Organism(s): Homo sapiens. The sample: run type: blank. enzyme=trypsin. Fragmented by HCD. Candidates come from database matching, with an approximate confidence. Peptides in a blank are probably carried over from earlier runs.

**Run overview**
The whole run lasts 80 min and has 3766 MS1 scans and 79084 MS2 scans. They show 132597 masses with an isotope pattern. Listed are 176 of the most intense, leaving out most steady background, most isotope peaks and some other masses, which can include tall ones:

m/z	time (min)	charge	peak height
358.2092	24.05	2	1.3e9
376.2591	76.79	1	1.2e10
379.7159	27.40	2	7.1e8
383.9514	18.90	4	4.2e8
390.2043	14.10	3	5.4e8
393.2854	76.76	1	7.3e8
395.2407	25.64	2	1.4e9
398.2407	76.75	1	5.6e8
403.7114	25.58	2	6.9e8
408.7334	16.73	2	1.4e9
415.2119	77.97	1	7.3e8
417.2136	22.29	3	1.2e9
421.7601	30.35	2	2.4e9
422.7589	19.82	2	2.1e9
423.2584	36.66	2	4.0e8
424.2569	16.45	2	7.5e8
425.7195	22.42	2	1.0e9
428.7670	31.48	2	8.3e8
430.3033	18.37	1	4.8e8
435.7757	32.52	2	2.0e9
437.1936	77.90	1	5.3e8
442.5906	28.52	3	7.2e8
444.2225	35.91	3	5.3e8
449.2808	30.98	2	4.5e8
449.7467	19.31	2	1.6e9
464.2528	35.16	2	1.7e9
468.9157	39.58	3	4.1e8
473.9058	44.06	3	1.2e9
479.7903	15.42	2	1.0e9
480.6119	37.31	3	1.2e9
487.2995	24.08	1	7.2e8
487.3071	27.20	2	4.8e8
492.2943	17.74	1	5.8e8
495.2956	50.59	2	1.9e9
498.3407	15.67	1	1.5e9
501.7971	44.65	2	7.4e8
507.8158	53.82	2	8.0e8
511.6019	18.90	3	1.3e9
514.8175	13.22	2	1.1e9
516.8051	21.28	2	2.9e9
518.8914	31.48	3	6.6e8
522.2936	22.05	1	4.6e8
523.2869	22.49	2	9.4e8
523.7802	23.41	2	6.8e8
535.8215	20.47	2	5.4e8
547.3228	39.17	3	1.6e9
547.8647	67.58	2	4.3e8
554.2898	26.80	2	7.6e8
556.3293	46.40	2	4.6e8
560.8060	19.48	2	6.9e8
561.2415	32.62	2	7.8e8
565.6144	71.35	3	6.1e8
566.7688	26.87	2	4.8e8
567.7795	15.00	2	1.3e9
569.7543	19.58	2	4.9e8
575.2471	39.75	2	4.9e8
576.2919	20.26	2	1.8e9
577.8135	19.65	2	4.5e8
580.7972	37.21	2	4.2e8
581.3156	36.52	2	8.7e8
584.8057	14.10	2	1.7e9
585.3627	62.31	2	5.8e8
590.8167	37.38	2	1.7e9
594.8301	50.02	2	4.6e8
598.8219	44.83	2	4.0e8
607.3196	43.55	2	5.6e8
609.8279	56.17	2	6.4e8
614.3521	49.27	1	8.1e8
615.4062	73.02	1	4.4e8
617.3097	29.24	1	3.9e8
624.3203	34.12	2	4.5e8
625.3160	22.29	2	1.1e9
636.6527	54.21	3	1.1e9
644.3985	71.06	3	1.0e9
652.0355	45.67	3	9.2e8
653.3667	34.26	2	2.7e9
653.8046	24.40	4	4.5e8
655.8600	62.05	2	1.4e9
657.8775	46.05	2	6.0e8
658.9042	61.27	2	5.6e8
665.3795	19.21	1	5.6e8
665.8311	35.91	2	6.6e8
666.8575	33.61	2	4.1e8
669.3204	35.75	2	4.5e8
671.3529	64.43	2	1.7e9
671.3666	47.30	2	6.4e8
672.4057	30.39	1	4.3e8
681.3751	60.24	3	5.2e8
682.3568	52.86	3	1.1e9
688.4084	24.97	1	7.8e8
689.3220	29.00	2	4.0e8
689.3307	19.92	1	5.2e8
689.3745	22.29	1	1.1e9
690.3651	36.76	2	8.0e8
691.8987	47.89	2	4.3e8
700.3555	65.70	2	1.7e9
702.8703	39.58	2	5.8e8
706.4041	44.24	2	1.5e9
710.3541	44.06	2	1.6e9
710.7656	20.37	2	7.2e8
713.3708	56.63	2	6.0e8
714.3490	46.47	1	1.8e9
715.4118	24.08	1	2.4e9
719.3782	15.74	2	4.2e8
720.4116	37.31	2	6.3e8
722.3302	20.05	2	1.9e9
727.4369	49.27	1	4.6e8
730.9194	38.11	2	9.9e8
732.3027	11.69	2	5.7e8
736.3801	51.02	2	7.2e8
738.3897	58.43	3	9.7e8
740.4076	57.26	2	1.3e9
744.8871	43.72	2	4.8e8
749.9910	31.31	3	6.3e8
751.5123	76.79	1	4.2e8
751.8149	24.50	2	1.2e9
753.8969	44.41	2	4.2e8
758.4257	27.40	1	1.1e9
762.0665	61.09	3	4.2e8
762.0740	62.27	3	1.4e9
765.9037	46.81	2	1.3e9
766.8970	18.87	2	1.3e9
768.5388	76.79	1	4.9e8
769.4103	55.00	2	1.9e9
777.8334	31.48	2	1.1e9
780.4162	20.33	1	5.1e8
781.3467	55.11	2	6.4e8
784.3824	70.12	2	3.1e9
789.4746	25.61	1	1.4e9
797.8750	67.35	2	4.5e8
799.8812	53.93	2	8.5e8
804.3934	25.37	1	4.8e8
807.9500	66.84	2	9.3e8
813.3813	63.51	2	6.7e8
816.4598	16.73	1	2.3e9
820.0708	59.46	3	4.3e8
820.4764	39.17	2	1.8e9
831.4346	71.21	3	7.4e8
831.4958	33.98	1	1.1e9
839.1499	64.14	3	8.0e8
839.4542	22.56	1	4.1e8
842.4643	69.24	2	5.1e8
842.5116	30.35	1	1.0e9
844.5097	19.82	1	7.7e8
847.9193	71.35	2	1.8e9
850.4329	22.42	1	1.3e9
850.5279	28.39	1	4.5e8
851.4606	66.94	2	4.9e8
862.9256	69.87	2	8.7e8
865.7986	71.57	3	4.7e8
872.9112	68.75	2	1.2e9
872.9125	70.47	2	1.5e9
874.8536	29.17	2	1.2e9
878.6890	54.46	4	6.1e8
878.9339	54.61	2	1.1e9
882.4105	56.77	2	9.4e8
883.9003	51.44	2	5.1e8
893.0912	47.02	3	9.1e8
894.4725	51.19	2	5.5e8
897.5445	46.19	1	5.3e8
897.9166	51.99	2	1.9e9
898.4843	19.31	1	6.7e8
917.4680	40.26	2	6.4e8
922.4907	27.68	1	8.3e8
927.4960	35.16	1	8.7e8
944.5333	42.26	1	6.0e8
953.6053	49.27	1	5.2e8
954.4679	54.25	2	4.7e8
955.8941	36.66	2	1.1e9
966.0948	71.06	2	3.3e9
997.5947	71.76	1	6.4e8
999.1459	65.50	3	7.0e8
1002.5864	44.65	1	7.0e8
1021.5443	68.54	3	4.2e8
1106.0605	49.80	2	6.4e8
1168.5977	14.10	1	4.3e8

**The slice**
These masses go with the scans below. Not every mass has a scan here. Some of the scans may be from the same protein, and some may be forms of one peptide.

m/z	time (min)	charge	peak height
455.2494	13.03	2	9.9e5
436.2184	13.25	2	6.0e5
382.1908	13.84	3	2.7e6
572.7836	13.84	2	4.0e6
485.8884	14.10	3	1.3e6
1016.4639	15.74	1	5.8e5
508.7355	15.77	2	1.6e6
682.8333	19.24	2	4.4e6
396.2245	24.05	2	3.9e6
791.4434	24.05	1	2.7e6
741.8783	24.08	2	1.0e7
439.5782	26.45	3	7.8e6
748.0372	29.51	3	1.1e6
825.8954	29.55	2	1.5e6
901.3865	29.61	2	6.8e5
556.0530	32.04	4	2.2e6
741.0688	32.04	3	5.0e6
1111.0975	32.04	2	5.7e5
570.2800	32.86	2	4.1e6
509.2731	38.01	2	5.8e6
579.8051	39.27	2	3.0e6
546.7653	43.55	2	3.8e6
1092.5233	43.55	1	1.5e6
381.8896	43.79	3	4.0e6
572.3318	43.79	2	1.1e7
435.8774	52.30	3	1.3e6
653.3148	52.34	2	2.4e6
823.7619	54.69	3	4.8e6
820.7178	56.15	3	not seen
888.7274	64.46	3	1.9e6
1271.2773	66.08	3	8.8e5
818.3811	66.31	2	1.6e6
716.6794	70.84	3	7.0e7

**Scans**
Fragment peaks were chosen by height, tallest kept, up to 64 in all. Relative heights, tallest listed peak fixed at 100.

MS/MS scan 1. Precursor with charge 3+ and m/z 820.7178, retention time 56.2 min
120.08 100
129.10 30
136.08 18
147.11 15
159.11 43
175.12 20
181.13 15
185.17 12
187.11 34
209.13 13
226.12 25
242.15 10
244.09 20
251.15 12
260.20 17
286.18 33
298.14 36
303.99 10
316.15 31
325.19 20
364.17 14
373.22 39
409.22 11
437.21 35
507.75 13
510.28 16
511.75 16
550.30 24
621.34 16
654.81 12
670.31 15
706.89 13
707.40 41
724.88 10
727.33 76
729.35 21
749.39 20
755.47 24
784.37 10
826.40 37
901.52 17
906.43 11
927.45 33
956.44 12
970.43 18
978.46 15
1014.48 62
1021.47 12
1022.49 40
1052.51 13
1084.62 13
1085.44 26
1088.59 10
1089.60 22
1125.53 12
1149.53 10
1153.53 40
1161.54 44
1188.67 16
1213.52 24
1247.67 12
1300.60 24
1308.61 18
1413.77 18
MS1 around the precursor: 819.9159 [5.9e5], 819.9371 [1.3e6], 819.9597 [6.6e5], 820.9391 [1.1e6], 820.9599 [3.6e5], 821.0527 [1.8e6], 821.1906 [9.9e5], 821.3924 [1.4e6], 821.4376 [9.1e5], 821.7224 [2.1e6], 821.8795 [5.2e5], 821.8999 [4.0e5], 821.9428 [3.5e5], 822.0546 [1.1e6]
Peak assignments: y1 175.12; y3 373.22; y4 510.28; y5 670.31; y6 727.33; y6^2+ 364.17; y7 826.40; y8 927.45; y9 1014.48; y9^2+ 507.75; y10 1161.54; y11 1308.61; y11^2+ 654.81; b4 437.21; b5 550.30; b6 621.34; b7 749.39; a4 409.22; immonium F 120.08
Candidate sequences:
- DALHLAQTNGMFFSTVGC(cam)HPTR, probability 90%
From: Deoxyribonuclease TATDN1 (TATDN1, Q6P1N9)

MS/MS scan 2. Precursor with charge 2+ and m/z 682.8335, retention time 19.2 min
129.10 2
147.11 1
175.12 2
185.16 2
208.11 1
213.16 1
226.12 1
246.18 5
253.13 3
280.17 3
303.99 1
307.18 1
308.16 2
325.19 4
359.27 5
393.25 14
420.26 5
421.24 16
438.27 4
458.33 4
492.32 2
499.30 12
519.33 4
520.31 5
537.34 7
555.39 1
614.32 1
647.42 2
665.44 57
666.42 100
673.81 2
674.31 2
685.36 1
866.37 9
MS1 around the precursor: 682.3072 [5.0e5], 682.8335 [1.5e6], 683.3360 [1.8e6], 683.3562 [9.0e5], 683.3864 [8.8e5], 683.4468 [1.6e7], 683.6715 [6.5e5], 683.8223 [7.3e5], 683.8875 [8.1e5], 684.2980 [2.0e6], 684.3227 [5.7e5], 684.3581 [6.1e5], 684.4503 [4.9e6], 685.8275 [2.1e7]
Peak assignments: y1 175.12; y4 499.30; y5 614.32; b8 866.37; precursor-NH3^2+ 674.31
Candidate sequences:
- RGEFSSSDPNIR, probability 60%
- anything else, probability 40%
From: Uncharacterized protein CXorf49 (CXorf49, A8MYA2), if the peptide is right

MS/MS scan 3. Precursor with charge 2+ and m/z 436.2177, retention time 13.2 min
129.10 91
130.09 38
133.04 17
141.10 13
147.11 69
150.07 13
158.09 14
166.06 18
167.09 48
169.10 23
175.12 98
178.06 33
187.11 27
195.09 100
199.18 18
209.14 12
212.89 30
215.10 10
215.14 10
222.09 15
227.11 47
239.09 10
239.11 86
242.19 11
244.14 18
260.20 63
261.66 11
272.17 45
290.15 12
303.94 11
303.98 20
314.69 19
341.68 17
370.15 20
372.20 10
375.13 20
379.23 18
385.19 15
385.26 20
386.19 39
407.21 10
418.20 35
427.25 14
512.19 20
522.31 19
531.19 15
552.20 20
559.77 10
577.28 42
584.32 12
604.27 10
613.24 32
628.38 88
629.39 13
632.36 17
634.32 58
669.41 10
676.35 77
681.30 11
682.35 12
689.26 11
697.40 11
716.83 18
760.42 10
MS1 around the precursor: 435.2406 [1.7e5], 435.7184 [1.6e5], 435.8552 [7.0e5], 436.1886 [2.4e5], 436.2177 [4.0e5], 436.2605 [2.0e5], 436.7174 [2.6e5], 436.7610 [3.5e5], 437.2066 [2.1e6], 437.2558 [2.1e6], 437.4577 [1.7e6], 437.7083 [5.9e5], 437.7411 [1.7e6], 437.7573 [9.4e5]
Peak assignments: no ion series assigned
Candidate sequences: not identified

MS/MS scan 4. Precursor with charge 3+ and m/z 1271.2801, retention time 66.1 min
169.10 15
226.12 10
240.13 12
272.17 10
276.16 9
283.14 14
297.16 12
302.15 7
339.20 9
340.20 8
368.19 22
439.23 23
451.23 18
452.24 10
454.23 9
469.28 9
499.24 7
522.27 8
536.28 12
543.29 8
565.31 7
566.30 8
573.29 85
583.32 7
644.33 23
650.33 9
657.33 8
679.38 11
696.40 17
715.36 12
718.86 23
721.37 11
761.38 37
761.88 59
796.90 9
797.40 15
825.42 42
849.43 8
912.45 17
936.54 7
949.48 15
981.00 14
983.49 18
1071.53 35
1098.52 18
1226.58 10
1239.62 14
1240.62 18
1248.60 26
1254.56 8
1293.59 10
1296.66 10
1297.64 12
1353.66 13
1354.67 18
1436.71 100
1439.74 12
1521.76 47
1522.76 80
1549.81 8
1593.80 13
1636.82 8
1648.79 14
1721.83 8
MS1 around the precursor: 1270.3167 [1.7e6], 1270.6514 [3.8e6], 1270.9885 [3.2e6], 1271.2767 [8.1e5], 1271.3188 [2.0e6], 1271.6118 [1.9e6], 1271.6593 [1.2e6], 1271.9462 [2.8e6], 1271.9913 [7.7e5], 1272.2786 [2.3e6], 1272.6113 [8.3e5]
Peak assignments: y2 272.17; y5 543.29; y7 657.33; y9 825.42; y10 912.45; y11 983.49; y12 1098.52; y13 1226.58; y15 1436.71; y15^2+ 718.86; y16 1549.81; y17 1636.82; b3 302.15; y27-H2O^2+ 1353.66; b5-H2O 499.24; internal PAG 226.12; internal PAGG 283.14; internal QPL 339.20; internal PLQD 454.23
Candidate sequences:
- GLMSQPLMETC(cam)HSVGAAYLESLPLQDASPAGGPSSPR, probability 90%
From: Tumor necrosis factor receptor superfamily member 8 (TNFRSF8, P28908)

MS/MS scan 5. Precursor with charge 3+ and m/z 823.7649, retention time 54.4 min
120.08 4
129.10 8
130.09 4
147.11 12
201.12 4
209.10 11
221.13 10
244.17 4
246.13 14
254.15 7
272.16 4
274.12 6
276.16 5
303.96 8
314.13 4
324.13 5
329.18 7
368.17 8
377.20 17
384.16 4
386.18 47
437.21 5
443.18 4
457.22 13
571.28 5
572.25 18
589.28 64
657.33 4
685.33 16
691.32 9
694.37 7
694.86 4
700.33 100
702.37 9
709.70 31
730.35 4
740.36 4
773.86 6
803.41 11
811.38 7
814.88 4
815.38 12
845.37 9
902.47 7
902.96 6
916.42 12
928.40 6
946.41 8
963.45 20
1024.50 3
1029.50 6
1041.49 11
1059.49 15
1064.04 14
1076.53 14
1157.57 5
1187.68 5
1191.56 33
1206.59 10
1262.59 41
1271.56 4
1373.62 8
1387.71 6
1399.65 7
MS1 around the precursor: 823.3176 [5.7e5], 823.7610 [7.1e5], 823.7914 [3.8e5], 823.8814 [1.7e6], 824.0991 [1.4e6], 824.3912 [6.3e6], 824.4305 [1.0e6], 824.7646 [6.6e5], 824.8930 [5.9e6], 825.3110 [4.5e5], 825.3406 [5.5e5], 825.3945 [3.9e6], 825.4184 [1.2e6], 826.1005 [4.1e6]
Peak assignments: y1 147.11; y7 803.41; y8 902.47; y13 1387.71; y13^2+ 694.37; y20^2+ 1064.04; b2 201.12; b3 272.16; y1-H2O 129.10; y1-NH3 130.09; y10-NH3 1029.50; b3-H2O 254.15; b18-H2O^2+ 902.96; a3 244.17; immonium F 120.08
Candidate sequences:
- LSAAPPEPATFPPFSGVRPQGMSK, probability 90%
From: Uncharacterized protein CXorf49 (CXorf49, A8MYA2)

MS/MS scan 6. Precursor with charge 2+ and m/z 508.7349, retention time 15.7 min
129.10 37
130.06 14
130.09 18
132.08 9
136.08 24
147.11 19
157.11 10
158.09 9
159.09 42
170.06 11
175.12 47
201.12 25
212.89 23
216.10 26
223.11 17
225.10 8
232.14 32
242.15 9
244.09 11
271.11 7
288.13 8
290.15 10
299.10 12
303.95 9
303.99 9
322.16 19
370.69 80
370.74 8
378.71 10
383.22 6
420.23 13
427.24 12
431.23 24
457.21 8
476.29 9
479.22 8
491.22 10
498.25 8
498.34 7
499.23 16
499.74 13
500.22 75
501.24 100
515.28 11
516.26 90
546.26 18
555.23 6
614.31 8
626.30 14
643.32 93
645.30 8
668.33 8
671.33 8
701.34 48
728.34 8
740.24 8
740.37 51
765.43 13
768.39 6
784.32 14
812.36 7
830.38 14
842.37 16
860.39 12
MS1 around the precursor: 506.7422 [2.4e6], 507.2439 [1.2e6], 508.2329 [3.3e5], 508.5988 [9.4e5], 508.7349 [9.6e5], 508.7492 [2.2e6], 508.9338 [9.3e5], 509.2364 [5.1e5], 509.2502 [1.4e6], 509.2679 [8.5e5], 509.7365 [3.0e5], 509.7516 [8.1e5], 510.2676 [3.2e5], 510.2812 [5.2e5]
Peak assignments: y1 147.11; y3 420.23; y5 614.31; y6 701.34; y7 830.38; y1-H2O 129.10; y1-NH3 130.09; y7-H2O 812.36; a2 288.13; precursor-NH3^2+ 500.22; immonium W 159.09
Candidate sequences:
- WESGHC(cam)LK, probability 90%
From: Deoxyribonuclease TATDN1 (TATDN1, Q6P1N9)

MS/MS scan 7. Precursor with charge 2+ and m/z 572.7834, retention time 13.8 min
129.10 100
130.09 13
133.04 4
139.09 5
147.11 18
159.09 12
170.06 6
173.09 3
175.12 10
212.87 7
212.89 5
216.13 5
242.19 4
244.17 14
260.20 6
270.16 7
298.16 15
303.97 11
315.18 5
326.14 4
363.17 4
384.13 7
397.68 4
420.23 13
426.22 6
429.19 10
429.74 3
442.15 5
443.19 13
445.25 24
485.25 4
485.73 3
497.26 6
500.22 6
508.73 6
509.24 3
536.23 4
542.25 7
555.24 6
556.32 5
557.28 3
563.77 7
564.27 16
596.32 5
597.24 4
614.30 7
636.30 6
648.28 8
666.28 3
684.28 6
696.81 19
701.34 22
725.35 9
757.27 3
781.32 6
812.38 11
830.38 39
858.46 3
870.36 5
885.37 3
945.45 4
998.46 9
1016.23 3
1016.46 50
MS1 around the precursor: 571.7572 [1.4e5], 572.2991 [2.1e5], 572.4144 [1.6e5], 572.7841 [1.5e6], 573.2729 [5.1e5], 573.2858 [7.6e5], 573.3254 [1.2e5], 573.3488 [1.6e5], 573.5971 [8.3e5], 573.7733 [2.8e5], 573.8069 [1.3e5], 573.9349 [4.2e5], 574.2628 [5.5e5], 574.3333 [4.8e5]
Compared with scan 6, the neutral mass is about 128.10 Da heavier. Shared peaks include scan 6's y1, y3, y5, y6 and y7.
Peak assignments: y1 147.11; y2 260.20; y3 420.23; y4 557.28; y5 614.30; y6 701.34; y7 830.38; y8 1016.46; y8^2+ 508.73; b2 315.18; b6^2+ 363.17; b7 885.37; b7^2+ 443.19; b8 998.46; y1-H2O 129.10; y1-NH3 130.09; y2-H2O 242.19; y7-H2O 812.38; y8-NH3^2+ 500.22; b2-NH3 298.16; b3-H2O 426.22; precursor-H2O^2+ 563.77; precursor-NH3^2+ 564.27; internal SGHC(cam) 442.15; immonium C(cam) 133.04; immonium W 159.09
Candidate sequences:
- KWESGHC(cam)LK, probability 99%
From: Deoxyribonuclease TATDN1 (TATDN1, Q6P1N9)

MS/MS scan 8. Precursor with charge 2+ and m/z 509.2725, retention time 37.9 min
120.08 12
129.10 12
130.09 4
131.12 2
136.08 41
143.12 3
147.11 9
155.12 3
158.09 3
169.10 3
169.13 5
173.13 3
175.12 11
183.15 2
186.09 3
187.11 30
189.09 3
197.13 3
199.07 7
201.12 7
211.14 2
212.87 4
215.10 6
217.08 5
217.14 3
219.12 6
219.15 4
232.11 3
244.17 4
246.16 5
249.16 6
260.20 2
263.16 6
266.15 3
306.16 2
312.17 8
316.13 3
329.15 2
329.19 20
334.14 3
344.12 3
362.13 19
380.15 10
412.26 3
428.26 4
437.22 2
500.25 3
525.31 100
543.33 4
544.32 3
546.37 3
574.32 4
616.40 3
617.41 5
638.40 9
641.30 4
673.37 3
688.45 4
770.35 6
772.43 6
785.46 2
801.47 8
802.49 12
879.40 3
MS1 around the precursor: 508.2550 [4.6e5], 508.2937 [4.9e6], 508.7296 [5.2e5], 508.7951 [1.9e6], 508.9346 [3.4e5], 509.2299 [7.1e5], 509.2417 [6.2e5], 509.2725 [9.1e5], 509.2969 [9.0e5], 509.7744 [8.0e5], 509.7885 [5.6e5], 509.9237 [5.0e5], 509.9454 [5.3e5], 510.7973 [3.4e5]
Peak assignments: y1 175.12; y3 329.19; y4 428.26; y5 525.31; y5^2+ 263.16; y6 638.40; y7 801.47; b2 217.08; b3 380.15; y1-NH3 158.09; y3-NH3 312.17; b2-H2O 199.07; b3-H2O 362.13; a2 189.09; internal PV-CO 169.13; internal LP-CO 183.15; internal PV 197.13; internal LP 211.14; immonium Y 136.08
Candidate sequences:
- ESYLPVPGR, probability 99%
From: Uncharacterized protein CXorf49 (CXorf49, A8MYA2)

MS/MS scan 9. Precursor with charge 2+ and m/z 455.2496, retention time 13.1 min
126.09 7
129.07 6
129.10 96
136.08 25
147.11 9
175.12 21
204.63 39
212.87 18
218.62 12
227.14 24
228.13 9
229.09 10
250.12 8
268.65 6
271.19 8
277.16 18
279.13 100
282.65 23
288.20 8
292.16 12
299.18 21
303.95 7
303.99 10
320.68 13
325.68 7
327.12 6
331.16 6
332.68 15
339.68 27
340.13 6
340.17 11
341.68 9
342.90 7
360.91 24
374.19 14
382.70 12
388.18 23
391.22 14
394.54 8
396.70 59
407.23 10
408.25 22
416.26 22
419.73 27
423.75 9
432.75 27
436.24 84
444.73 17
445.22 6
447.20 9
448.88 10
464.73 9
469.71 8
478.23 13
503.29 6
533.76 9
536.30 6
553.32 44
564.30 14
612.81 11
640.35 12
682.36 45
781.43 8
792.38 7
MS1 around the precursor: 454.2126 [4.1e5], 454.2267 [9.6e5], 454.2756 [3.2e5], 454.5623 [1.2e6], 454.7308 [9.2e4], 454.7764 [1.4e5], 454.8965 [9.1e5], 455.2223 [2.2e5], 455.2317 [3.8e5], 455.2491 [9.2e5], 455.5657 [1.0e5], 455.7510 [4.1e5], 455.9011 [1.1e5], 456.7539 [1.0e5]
Peak assignments: y1 175.12; y2 288.20; y3 416.26; y4 553.32; y4^2+ 277.16; y5 682.36; y5^2+ 341.68; y6 781.43; y6^2+ 391.22; y7^2+ 419.73; b2 129.07; b3 228.13; y4-NH3 536.30; y4-NH3^2+ 268.65; y5-H2O^2+ 332.68
Candidate sequences:
- AGVEHQLR, probability 99%
From: Aurora kinase A (AURKA, O14965)

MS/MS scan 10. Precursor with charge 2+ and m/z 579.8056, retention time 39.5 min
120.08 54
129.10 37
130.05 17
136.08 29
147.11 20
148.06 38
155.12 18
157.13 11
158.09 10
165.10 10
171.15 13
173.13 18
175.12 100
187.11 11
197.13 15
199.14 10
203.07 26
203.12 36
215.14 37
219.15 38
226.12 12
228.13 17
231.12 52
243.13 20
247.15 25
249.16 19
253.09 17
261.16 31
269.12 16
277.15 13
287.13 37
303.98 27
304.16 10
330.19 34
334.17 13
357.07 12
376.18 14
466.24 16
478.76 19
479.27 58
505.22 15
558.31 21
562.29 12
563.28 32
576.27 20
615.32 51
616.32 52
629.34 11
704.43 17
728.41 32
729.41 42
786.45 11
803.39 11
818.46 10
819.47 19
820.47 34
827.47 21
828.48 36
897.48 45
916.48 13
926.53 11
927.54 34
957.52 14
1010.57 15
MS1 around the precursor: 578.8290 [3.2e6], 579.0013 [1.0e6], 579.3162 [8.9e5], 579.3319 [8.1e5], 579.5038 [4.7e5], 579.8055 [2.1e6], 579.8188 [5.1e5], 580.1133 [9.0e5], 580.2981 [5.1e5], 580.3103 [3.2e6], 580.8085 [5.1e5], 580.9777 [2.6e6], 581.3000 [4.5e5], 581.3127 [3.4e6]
Peak assignments: y1 147.11; y2 261.16; y3 376.18; y4 505.22; y5 576.27; y7 803.39; y8 916.48; b2 243.13; y1-H2O 129.10; a2 215.14
Candidate sequences:
- ELLNLAEN(deam)NK, probability 80%
- ELLNLAENN(deam)K, probability 10%
These differ only in where the modification sits.
From: Deoxyribonuclease TATDN1 (TATDN1, Q6P1N9)

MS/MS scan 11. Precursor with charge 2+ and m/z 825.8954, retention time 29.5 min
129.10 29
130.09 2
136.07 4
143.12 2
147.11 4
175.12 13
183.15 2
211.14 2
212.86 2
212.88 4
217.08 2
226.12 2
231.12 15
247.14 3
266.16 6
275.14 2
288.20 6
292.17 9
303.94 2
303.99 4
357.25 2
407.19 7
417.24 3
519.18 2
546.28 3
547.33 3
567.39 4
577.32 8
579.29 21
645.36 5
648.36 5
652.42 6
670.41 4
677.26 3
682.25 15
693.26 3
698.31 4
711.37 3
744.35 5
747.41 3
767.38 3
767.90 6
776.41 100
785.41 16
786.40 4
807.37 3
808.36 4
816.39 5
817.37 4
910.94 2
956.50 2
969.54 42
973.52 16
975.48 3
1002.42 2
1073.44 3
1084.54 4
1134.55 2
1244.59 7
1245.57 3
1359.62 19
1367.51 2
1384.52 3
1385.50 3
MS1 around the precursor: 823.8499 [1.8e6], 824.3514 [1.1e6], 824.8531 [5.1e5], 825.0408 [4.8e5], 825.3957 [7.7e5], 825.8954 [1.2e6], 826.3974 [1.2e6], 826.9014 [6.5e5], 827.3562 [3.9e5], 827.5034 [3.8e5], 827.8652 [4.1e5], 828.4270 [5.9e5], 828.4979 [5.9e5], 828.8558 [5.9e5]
Peak assignments: y1 175.12; y2 288.20; y5 645.36; y8 969.54; y10 1244.59; y11 1359.62; y12^2+ 744.35; b2 292.17; b3 407.19; b5 682.25; b2-NH3 275.14; immonium Y 136.07
Candidate sequences:
- YKDC(cam)DPQVVEEIR, probability 99%
From: Meiotic nuclear division protein 1 homolog (MND1, Q9BWT6)

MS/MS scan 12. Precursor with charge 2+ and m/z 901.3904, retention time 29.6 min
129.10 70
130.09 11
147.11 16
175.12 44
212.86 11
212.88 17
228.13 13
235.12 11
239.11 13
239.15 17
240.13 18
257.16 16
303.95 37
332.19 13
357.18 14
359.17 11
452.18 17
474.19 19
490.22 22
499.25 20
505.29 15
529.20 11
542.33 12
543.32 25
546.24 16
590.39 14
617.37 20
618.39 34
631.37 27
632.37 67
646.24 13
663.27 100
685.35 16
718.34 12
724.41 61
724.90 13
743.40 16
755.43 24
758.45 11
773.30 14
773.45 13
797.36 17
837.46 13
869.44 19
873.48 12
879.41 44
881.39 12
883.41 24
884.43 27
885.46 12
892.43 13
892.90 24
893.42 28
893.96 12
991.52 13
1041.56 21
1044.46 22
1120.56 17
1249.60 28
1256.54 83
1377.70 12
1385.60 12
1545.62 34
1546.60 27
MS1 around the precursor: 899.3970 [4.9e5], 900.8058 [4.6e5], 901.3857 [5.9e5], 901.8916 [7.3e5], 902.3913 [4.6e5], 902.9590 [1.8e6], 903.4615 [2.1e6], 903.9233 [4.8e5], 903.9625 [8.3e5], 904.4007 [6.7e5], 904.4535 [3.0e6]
Peak assignments: y1 175.12; y4 490.22; y6 718.34; y7 881.39; y8 1044.46; y10 1256.54; y11 1385.60; y12 1545.62; y12^2+ 773.30; b2 257.16; b4 546.24; b2-H2O 239.15; b2-NH3 240.13; b4-NH3 529.20
Candidate sequences:
- KQC(cam)EPDYYLDEADR, probability 99%
From: Tumor necrosis factor receptor superfamily member 8 (TNFRSF8, P28908)

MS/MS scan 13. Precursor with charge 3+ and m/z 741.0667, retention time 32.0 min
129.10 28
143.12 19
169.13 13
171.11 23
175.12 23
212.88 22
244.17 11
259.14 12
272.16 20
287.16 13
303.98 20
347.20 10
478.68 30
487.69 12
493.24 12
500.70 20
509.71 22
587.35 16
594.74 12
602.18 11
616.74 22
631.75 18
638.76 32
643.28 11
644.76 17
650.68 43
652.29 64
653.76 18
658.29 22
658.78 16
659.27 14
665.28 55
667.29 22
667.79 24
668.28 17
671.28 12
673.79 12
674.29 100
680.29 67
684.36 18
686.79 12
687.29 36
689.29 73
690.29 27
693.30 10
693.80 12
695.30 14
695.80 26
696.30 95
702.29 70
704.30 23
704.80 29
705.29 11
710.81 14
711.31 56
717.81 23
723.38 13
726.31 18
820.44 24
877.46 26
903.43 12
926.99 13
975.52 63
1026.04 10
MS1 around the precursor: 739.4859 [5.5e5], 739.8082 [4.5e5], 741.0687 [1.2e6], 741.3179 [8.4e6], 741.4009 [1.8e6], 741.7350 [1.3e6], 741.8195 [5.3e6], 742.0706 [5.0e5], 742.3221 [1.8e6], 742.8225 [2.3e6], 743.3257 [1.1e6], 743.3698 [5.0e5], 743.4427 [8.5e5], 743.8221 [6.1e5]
Peak assignments: y5 587.35; y16^2+ 877.46; y17^2+ 926.99; y18^2+ 975.52; y18^3+ 650.68; y19^2+ 1026.04; b2 171.11; b3 272.16; y1-H2O 129.10; y6-H2O 684.36; a2 143.12; a3 244.17
Candidate sequences:
- GLTPVAERPAVGELEDSPQKK, probability 90%
From: Uncharacterized protein CXorf49 (CXorf49, A8MYA2)

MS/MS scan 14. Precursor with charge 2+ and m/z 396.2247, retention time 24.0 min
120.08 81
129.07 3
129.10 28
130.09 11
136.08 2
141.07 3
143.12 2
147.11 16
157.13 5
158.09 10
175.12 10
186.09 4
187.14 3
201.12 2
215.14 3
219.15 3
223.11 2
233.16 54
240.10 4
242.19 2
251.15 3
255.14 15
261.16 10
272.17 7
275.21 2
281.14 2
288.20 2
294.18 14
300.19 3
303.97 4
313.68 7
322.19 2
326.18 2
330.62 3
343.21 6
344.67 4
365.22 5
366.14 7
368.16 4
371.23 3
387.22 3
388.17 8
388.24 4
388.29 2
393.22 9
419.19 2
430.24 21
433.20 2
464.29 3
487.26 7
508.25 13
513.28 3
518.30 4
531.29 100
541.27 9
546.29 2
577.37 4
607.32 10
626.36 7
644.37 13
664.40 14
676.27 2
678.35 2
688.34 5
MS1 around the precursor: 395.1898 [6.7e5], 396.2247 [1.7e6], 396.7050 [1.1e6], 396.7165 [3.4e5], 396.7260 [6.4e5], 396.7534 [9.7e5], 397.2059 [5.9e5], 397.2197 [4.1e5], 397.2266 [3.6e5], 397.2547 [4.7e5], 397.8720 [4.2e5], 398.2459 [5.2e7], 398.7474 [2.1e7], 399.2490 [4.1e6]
Peak assignments: y1 175.12; y2 272.17; y3 343.21; y4 430.24; y5 531.29; y6 644.37; b2 261.16; y1-NH3 158.09; y2-NH3 255.14; y3-NH3 326.18; y5-H2O 513.28; y6-H2O 626.36; y6-H2O^2+ 313.68; a2 233.16; precursor-H2O^2+ 387.22; internal LT-CO 187.14; internal LT 215.14; immonium F 120.08
Candidate sequences:
- FLTSAPR, probability 99%
From: Uncharacterized protein CXorf49 (CXorf49, A8MYA2)

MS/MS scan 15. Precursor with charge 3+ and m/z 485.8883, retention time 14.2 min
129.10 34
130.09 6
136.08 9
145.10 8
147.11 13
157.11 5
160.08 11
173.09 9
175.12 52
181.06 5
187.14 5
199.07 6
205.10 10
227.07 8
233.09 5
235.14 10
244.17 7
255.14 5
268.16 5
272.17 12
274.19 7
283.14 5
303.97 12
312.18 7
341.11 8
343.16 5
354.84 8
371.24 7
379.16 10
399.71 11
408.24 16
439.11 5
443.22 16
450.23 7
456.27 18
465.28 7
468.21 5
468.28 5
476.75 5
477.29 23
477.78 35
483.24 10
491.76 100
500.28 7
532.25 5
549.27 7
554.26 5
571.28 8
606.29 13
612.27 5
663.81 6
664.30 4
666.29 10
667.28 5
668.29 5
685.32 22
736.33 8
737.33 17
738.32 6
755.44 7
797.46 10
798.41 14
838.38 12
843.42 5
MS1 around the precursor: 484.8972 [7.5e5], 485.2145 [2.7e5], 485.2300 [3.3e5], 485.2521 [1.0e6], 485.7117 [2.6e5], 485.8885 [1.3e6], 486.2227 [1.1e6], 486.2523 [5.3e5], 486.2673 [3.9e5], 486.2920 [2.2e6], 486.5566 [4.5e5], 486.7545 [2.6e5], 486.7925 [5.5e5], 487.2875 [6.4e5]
Peak assignments: y1 175.12; y2 272.17; y3 371.24; y4 500.28; y7^2+ 443.22; y8^2+ 491.76; y9^2+ 549.27; y10^2+ 606.29; y11^2+ 663.81; y1-H2O 157.11; y2-NH3 255.14; y8-NH3^2+ 483.24; b2-H2O 227.07; b3-H2O 341.11; internal PNRDE 612.27
Candidate sequences:
- EDNDPNRDEVPR, probability 99%
From: Uncharacterized protein CXorf49 (CXorf49, A8MYA2)

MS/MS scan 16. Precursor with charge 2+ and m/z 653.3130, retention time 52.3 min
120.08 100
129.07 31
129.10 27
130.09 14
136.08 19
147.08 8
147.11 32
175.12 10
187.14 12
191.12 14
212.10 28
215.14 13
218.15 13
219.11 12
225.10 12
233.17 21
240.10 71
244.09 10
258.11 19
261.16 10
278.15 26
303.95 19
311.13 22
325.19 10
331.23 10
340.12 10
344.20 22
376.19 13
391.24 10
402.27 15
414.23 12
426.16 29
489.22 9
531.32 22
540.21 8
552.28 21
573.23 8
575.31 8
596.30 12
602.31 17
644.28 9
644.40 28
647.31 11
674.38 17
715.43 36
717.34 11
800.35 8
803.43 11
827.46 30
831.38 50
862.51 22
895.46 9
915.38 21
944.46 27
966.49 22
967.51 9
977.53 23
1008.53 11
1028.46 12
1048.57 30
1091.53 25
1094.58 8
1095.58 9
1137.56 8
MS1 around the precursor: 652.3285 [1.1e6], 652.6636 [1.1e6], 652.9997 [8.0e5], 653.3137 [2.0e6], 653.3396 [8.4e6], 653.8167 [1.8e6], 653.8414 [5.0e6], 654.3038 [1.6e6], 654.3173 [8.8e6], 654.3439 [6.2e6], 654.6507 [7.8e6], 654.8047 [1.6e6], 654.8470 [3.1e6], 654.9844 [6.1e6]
Peak assignments: y1 147.11; y2 278.15; y3 391.24; y7 895.46; y8 966.49; y9^2+ 552.28; b3 340.12; b5 540.21; b7 800.35; b8 915.38; b9 1028.46; y1-H2O 129.10; y1-NH3 130.09; y5-NH3 602.31; internal FLD 376.19; immonium F 120.08
Candidate sequences:
- N(deam)SHAEFLDIMK, probability 95%
From: Deoxyribonuclease TATDN1 (TATDN1, Q6P1N9)

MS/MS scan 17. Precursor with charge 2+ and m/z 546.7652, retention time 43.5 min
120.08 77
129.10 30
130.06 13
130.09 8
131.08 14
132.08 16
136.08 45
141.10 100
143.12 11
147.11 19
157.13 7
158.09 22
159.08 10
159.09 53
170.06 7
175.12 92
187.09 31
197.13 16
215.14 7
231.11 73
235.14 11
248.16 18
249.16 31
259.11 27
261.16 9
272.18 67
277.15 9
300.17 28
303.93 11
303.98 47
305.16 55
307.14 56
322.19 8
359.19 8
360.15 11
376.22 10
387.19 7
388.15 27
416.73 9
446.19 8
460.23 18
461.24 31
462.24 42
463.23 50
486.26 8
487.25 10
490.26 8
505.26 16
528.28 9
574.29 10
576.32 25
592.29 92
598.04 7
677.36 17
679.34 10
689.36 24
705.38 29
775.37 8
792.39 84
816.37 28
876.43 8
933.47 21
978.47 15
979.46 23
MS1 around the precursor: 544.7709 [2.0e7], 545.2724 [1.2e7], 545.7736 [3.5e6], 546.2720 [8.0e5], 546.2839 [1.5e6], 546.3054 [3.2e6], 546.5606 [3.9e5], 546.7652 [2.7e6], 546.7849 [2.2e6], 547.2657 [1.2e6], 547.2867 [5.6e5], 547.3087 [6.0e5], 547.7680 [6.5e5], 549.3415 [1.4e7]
Peak assignments: y1 147.11; y2 248.16; y3 376.22; y4 505.26; y5 592.29; y6 705.38; b2 259.11; b3 388.15; y1-H2O 129.10; y1-NH3 130.09; y3-NH3 359.19; y4-H2O 487.25; a2 231.11; a3 360.15; immonium F 120.08
Candidate sequences:
- (pyro)-QFELSEQTK, probability 99%
From: Deoxyribonuclease TATDN1 (TATDN1, Q6P1N9)

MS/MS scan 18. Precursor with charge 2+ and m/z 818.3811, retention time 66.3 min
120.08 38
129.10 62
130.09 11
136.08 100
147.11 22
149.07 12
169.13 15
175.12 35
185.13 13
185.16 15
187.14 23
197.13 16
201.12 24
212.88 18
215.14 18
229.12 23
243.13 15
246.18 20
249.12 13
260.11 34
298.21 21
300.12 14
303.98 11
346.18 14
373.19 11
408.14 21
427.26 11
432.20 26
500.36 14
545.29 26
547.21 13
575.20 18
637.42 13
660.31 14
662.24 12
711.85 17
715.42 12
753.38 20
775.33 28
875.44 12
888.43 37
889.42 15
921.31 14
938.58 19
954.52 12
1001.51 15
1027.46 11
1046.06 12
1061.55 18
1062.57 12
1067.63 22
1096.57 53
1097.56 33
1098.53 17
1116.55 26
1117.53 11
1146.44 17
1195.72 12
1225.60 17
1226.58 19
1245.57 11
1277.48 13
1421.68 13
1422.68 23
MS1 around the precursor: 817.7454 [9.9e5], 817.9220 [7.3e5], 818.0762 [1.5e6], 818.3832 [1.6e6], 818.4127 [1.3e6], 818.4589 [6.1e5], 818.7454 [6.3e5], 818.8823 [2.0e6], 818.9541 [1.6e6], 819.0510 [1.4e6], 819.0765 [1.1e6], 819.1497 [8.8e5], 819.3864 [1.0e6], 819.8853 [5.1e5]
Peak assignments: y1 147.11; y2 246.18; y7 715.42; y8 875.44; y10 1061.55; b4 575.20; b5 662.24; b10 1146.44; b11 1277.48; y1-H2O 129.10; y1-NH3 130.09; a4 547.21; immonium F 120.08
Candidate sequences:
- C(pyrocam)FFHSVC(cam)PAGMIVK, probability 35%
- anything else, probability 65%
From: Tumor necrosis factor receptor superfamily member 8 (TNFRSF8, P28908), if the peptide is right

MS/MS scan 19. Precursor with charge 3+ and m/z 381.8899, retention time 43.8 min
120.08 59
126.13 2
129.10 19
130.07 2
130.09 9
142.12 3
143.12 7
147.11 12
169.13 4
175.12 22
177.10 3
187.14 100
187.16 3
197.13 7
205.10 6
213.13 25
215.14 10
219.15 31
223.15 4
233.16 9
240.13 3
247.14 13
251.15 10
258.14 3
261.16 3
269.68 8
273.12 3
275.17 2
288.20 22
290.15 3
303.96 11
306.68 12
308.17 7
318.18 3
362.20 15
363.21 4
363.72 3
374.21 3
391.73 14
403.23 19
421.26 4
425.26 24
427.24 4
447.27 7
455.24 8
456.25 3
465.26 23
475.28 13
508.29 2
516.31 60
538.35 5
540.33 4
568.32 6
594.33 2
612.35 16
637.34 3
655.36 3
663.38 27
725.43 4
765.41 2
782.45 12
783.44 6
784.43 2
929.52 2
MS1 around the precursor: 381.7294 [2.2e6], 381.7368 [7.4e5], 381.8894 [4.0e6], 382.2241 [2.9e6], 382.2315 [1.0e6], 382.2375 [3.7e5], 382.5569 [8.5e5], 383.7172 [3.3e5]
Peak assignments: y1 147.11; y2 275.17; y4 475.28; y5 612.35; y5^2+ 306.68; y6 725.43; y8 929.52; y8^2+ 465.26; b2 215.14; b3 362.20; b7 782.45; b7^2+ 391.73; y1-H2O 129.10; y1-NH3 130.09; y2-NH3 258.14; y5-H2O 594.33; b2-H2O 197.13; a2 187.14; internal FG-CO 177.10; internal FG 205.10; internal LH-CO 223.15; internal LF-CO 233.16; internal LH 251.15; internal LF 261.16; internal GLH 308.17; internal LFG 318.18; internal GLHL 421.26; internal FGLH 455.24; immonium F 120.08
Candidate sequences:
- TLFGLHLSQK, probability 99%
From: Bifunctional purine biosynthesis protein ATIC (ATIC, P31939)

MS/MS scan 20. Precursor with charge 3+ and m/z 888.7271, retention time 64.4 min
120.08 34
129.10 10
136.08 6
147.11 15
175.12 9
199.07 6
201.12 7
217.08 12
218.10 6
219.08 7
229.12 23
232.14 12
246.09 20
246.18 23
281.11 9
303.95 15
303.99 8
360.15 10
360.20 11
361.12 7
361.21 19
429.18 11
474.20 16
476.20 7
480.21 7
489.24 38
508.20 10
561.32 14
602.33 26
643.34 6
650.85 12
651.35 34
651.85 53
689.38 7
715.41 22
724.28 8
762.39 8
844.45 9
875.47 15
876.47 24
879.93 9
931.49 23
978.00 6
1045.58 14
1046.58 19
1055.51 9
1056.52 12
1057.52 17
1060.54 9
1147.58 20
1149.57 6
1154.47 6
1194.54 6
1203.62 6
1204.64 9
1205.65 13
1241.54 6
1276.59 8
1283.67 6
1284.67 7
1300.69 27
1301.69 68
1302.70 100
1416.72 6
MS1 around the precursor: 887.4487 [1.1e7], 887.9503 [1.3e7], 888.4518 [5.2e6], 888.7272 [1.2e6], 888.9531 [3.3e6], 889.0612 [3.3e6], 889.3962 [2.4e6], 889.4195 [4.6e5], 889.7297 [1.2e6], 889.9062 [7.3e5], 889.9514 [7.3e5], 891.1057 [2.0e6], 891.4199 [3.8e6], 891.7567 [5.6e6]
Peak assignments: y1 175.12; y2 232.14; y3 360.20; y4 489.24; y5 602.33; y6 715.41; y7 844.45; y8 931.49; y9 1060.54; y10 1147.58; y11 1276.59; b2 217.08; b5 508.20; b7 724.28; b11 1154.47; b2-H2O 199.07; immonium F 120.08
Candidate sequences:
- SESGFTDPEGFSFESESELIEQGR, probability 99%
From: Uncharacterized protein CXorf49 (CXorf49, A8MYA2)

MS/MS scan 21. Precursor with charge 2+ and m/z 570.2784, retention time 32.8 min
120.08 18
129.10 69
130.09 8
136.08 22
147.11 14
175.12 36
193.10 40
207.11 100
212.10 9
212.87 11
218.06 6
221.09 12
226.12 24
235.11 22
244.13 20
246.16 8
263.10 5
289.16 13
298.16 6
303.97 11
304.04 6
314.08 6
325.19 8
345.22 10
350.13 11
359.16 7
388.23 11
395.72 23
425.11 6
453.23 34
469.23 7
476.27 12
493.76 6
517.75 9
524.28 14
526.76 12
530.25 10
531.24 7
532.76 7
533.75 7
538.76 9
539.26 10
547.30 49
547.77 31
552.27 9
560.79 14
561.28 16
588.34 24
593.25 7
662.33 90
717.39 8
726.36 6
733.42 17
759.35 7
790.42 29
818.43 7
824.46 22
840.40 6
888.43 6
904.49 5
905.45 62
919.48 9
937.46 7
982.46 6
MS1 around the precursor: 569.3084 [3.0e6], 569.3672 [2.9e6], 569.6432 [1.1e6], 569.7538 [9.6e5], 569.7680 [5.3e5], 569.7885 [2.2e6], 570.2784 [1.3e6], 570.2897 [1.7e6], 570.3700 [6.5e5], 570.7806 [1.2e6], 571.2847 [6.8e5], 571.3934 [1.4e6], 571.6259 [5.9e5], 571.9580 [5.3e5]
Peak assignments: y1 175.12; y2 246.16; y3 345.22; y4 476.27; y5 547.30; y6 662.33; y7 790.42; y7^2+ 395.72; y8 905.45; y8^2+ 453.23; y9^2+ 526.76; b2 235.11; b3 350.13; b5 593.25; y8-NH3 888.43; a2 207.11; precursor-H2O^2+ 561.28; internal DK 244.13; internal FD 263.10; internal DKD 359.16; immonium F 120.08
Candidate sequences:
- SFDKDAMVAR, probability 99%
From: Transaldolase (TALDO1, P37837)

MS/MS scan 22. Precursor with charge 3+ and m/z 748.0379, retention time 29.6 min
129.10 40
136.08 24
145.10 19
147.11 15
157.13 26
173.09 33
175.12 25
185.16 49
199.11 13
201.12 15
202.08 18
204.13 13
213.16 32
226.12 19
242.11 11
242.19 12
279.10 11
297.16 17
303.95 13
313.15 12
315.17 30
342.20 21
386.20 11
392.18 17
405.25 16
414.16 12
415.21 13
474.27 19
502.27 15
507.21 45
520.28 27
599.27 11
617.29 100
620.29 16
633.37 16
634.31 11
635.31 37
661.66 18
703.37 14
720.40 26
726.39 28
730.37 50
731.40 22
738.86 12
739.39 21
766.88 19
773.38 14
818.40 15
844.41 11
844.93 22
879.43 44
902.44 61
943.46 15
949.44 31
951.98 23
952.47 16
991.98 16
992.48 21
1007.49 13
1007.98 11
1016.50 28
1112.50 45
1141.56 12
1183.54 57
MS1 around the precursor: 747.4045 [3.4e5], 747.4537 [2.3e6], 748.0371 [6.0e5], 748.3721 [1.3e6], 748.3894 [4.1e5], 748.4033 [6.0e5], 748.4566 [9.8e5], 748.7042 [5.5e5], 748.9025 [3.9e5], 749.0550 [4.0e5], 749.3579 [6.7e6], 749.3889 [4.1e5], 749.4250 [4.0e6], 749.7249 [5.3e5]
Peak assignments: y1 147.11; y2 204.13; y7 617.29; y9 773.38; y16^2+ 766.88; y19^2+ 879.43; y21^2+ 943.46; y22^2+ 991.98; y22^3+ 661.66; b2 173.09; y1-H2O 129.10; y7-H2O 599.27; b3-H2O 242.11; b10-H2O^2+ 415.21; a2 145.10; internal GSG 202.08; internal PGA 226.12; internal APGA 297.16; internal ASPG 313.15; internal LDL 342.20; internal PGSGD 414.16; y22^2+ isotope 992.48
Candidate sequences:
- TASPGAPGAHSHGLDLGVPGSGDGK, probability 90%
From: Uncharacterized protein CXorf49 (CXorf49, A8MYA2)

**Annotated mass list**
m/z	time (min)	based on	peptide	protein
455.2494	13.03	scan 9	AGVEHQLR	AURKA
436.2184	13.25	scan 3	unlabelled	-
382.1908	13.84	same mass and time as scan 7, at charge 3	KWESGHC(cam)LK	TATDN1
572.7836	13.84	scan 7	KWESGHC(cam)LK	TATDN1
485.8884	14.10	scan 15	EDNDPNRDEVPR	CXorf49
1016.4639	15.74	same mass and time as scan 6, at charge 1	WESGHC(cam)LK	TATDN1
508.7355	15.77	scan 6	WESGHC(cam)LK	TATDN1
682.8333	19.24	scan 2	RGEFSSSDPNIR (uncertain)	CXorf49, if the peptide is right
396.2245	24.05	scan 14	FLTSAPR	CXorf49
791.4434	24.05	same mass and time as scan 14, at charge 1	FLTSAPR	CXorf49
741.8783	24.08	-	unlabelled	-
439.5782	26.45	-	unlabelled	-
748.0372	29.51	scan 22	TASPGAPGAHSHGLDLGVPGSGDGK	CXorf49
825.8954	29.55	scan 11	YKDC(cam)DPQVVEEIR	MND1
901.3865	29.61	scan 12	KQC(cam)EPDYYLDEADR	TNFRSF8
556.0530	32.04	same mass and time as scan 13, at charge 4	GLTPVAERPAVGELEDSPQKK	CXorf49
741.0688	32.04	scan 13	GLTPVAERPAVGELEDSPQKK	CXorf49
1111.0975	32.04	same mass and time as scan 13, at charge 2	GLTPVAERPAVGELEDSPQKK	CXorf49
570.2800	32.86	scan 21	SFDKDAMVAR	TALDO1
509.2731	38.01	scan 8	ESYLPVPGR	CXorf49
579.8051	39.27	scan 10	ELLNLAEN(deam)NK (site uncertain)	TATDN1
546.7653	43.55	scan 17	(pyro)-QFELSEQTK	TATDN1
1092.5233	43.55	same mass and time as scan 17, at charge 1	(pyro)-QFELSEQTK	TATDN1
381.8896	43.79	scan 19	TLFGLHLSQK	ATIC
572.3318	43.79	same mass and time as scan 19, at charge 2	TLFGLHLSQK	ATIC
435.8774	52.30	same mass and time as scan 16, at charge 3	N(deam)SHAEFLDIMK	TATDN1
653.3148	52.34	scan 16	N(deam)SHAEFLDIMK	TATDN1
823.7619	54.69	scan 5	LSAAPPEPATFPPFSGVRPQGMSK	CXorf49
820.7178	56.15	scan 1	DALHLAQTNGMFFSTVGC(cam)HPTR	TATDN1
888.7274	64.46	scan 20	SESGFTDPEGFSFESESELIEQGR	CXorf49
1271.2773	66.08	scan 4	GLMSQPLMETC(cam)HSVGAAYLESLPLQDASPAGGPSSPR	TNFRSF8
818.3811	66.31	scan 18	C(pyrocam)FFHSVC(cam)PAGMIVK (only a guess)	TNFRSF8, if the peptide is right
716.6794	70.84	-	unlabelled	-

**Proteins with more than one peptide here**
- Scans 1, 6, 7, 10, 16 and 17: 6 peptides of Deoxyribonuclease TATDN1 (TATDN1, Q6P1N9). These scans cover residues 59-80, 95-104, 135-143, 152-162 and 247-255 of its 297 residues.
- Scans 4 and 12: 2 peptides of Tumor necrosis factor receptor superfamily member 8 (TNFRSF8, P28908). These scans cover residues 67-80 and 462-498 of its 595 residues. Scan 18 may belong here too.
- Scans 5, 8, 13, 14, 15, 20 and 22: 7 peptides of Uncharacterized protein CXorf49 (CXorf49, A8MYA2). These scans cover residues 26-74, 249-285, 344-367 and 395-406 of its 514 residues. Scan 2 may belong here too.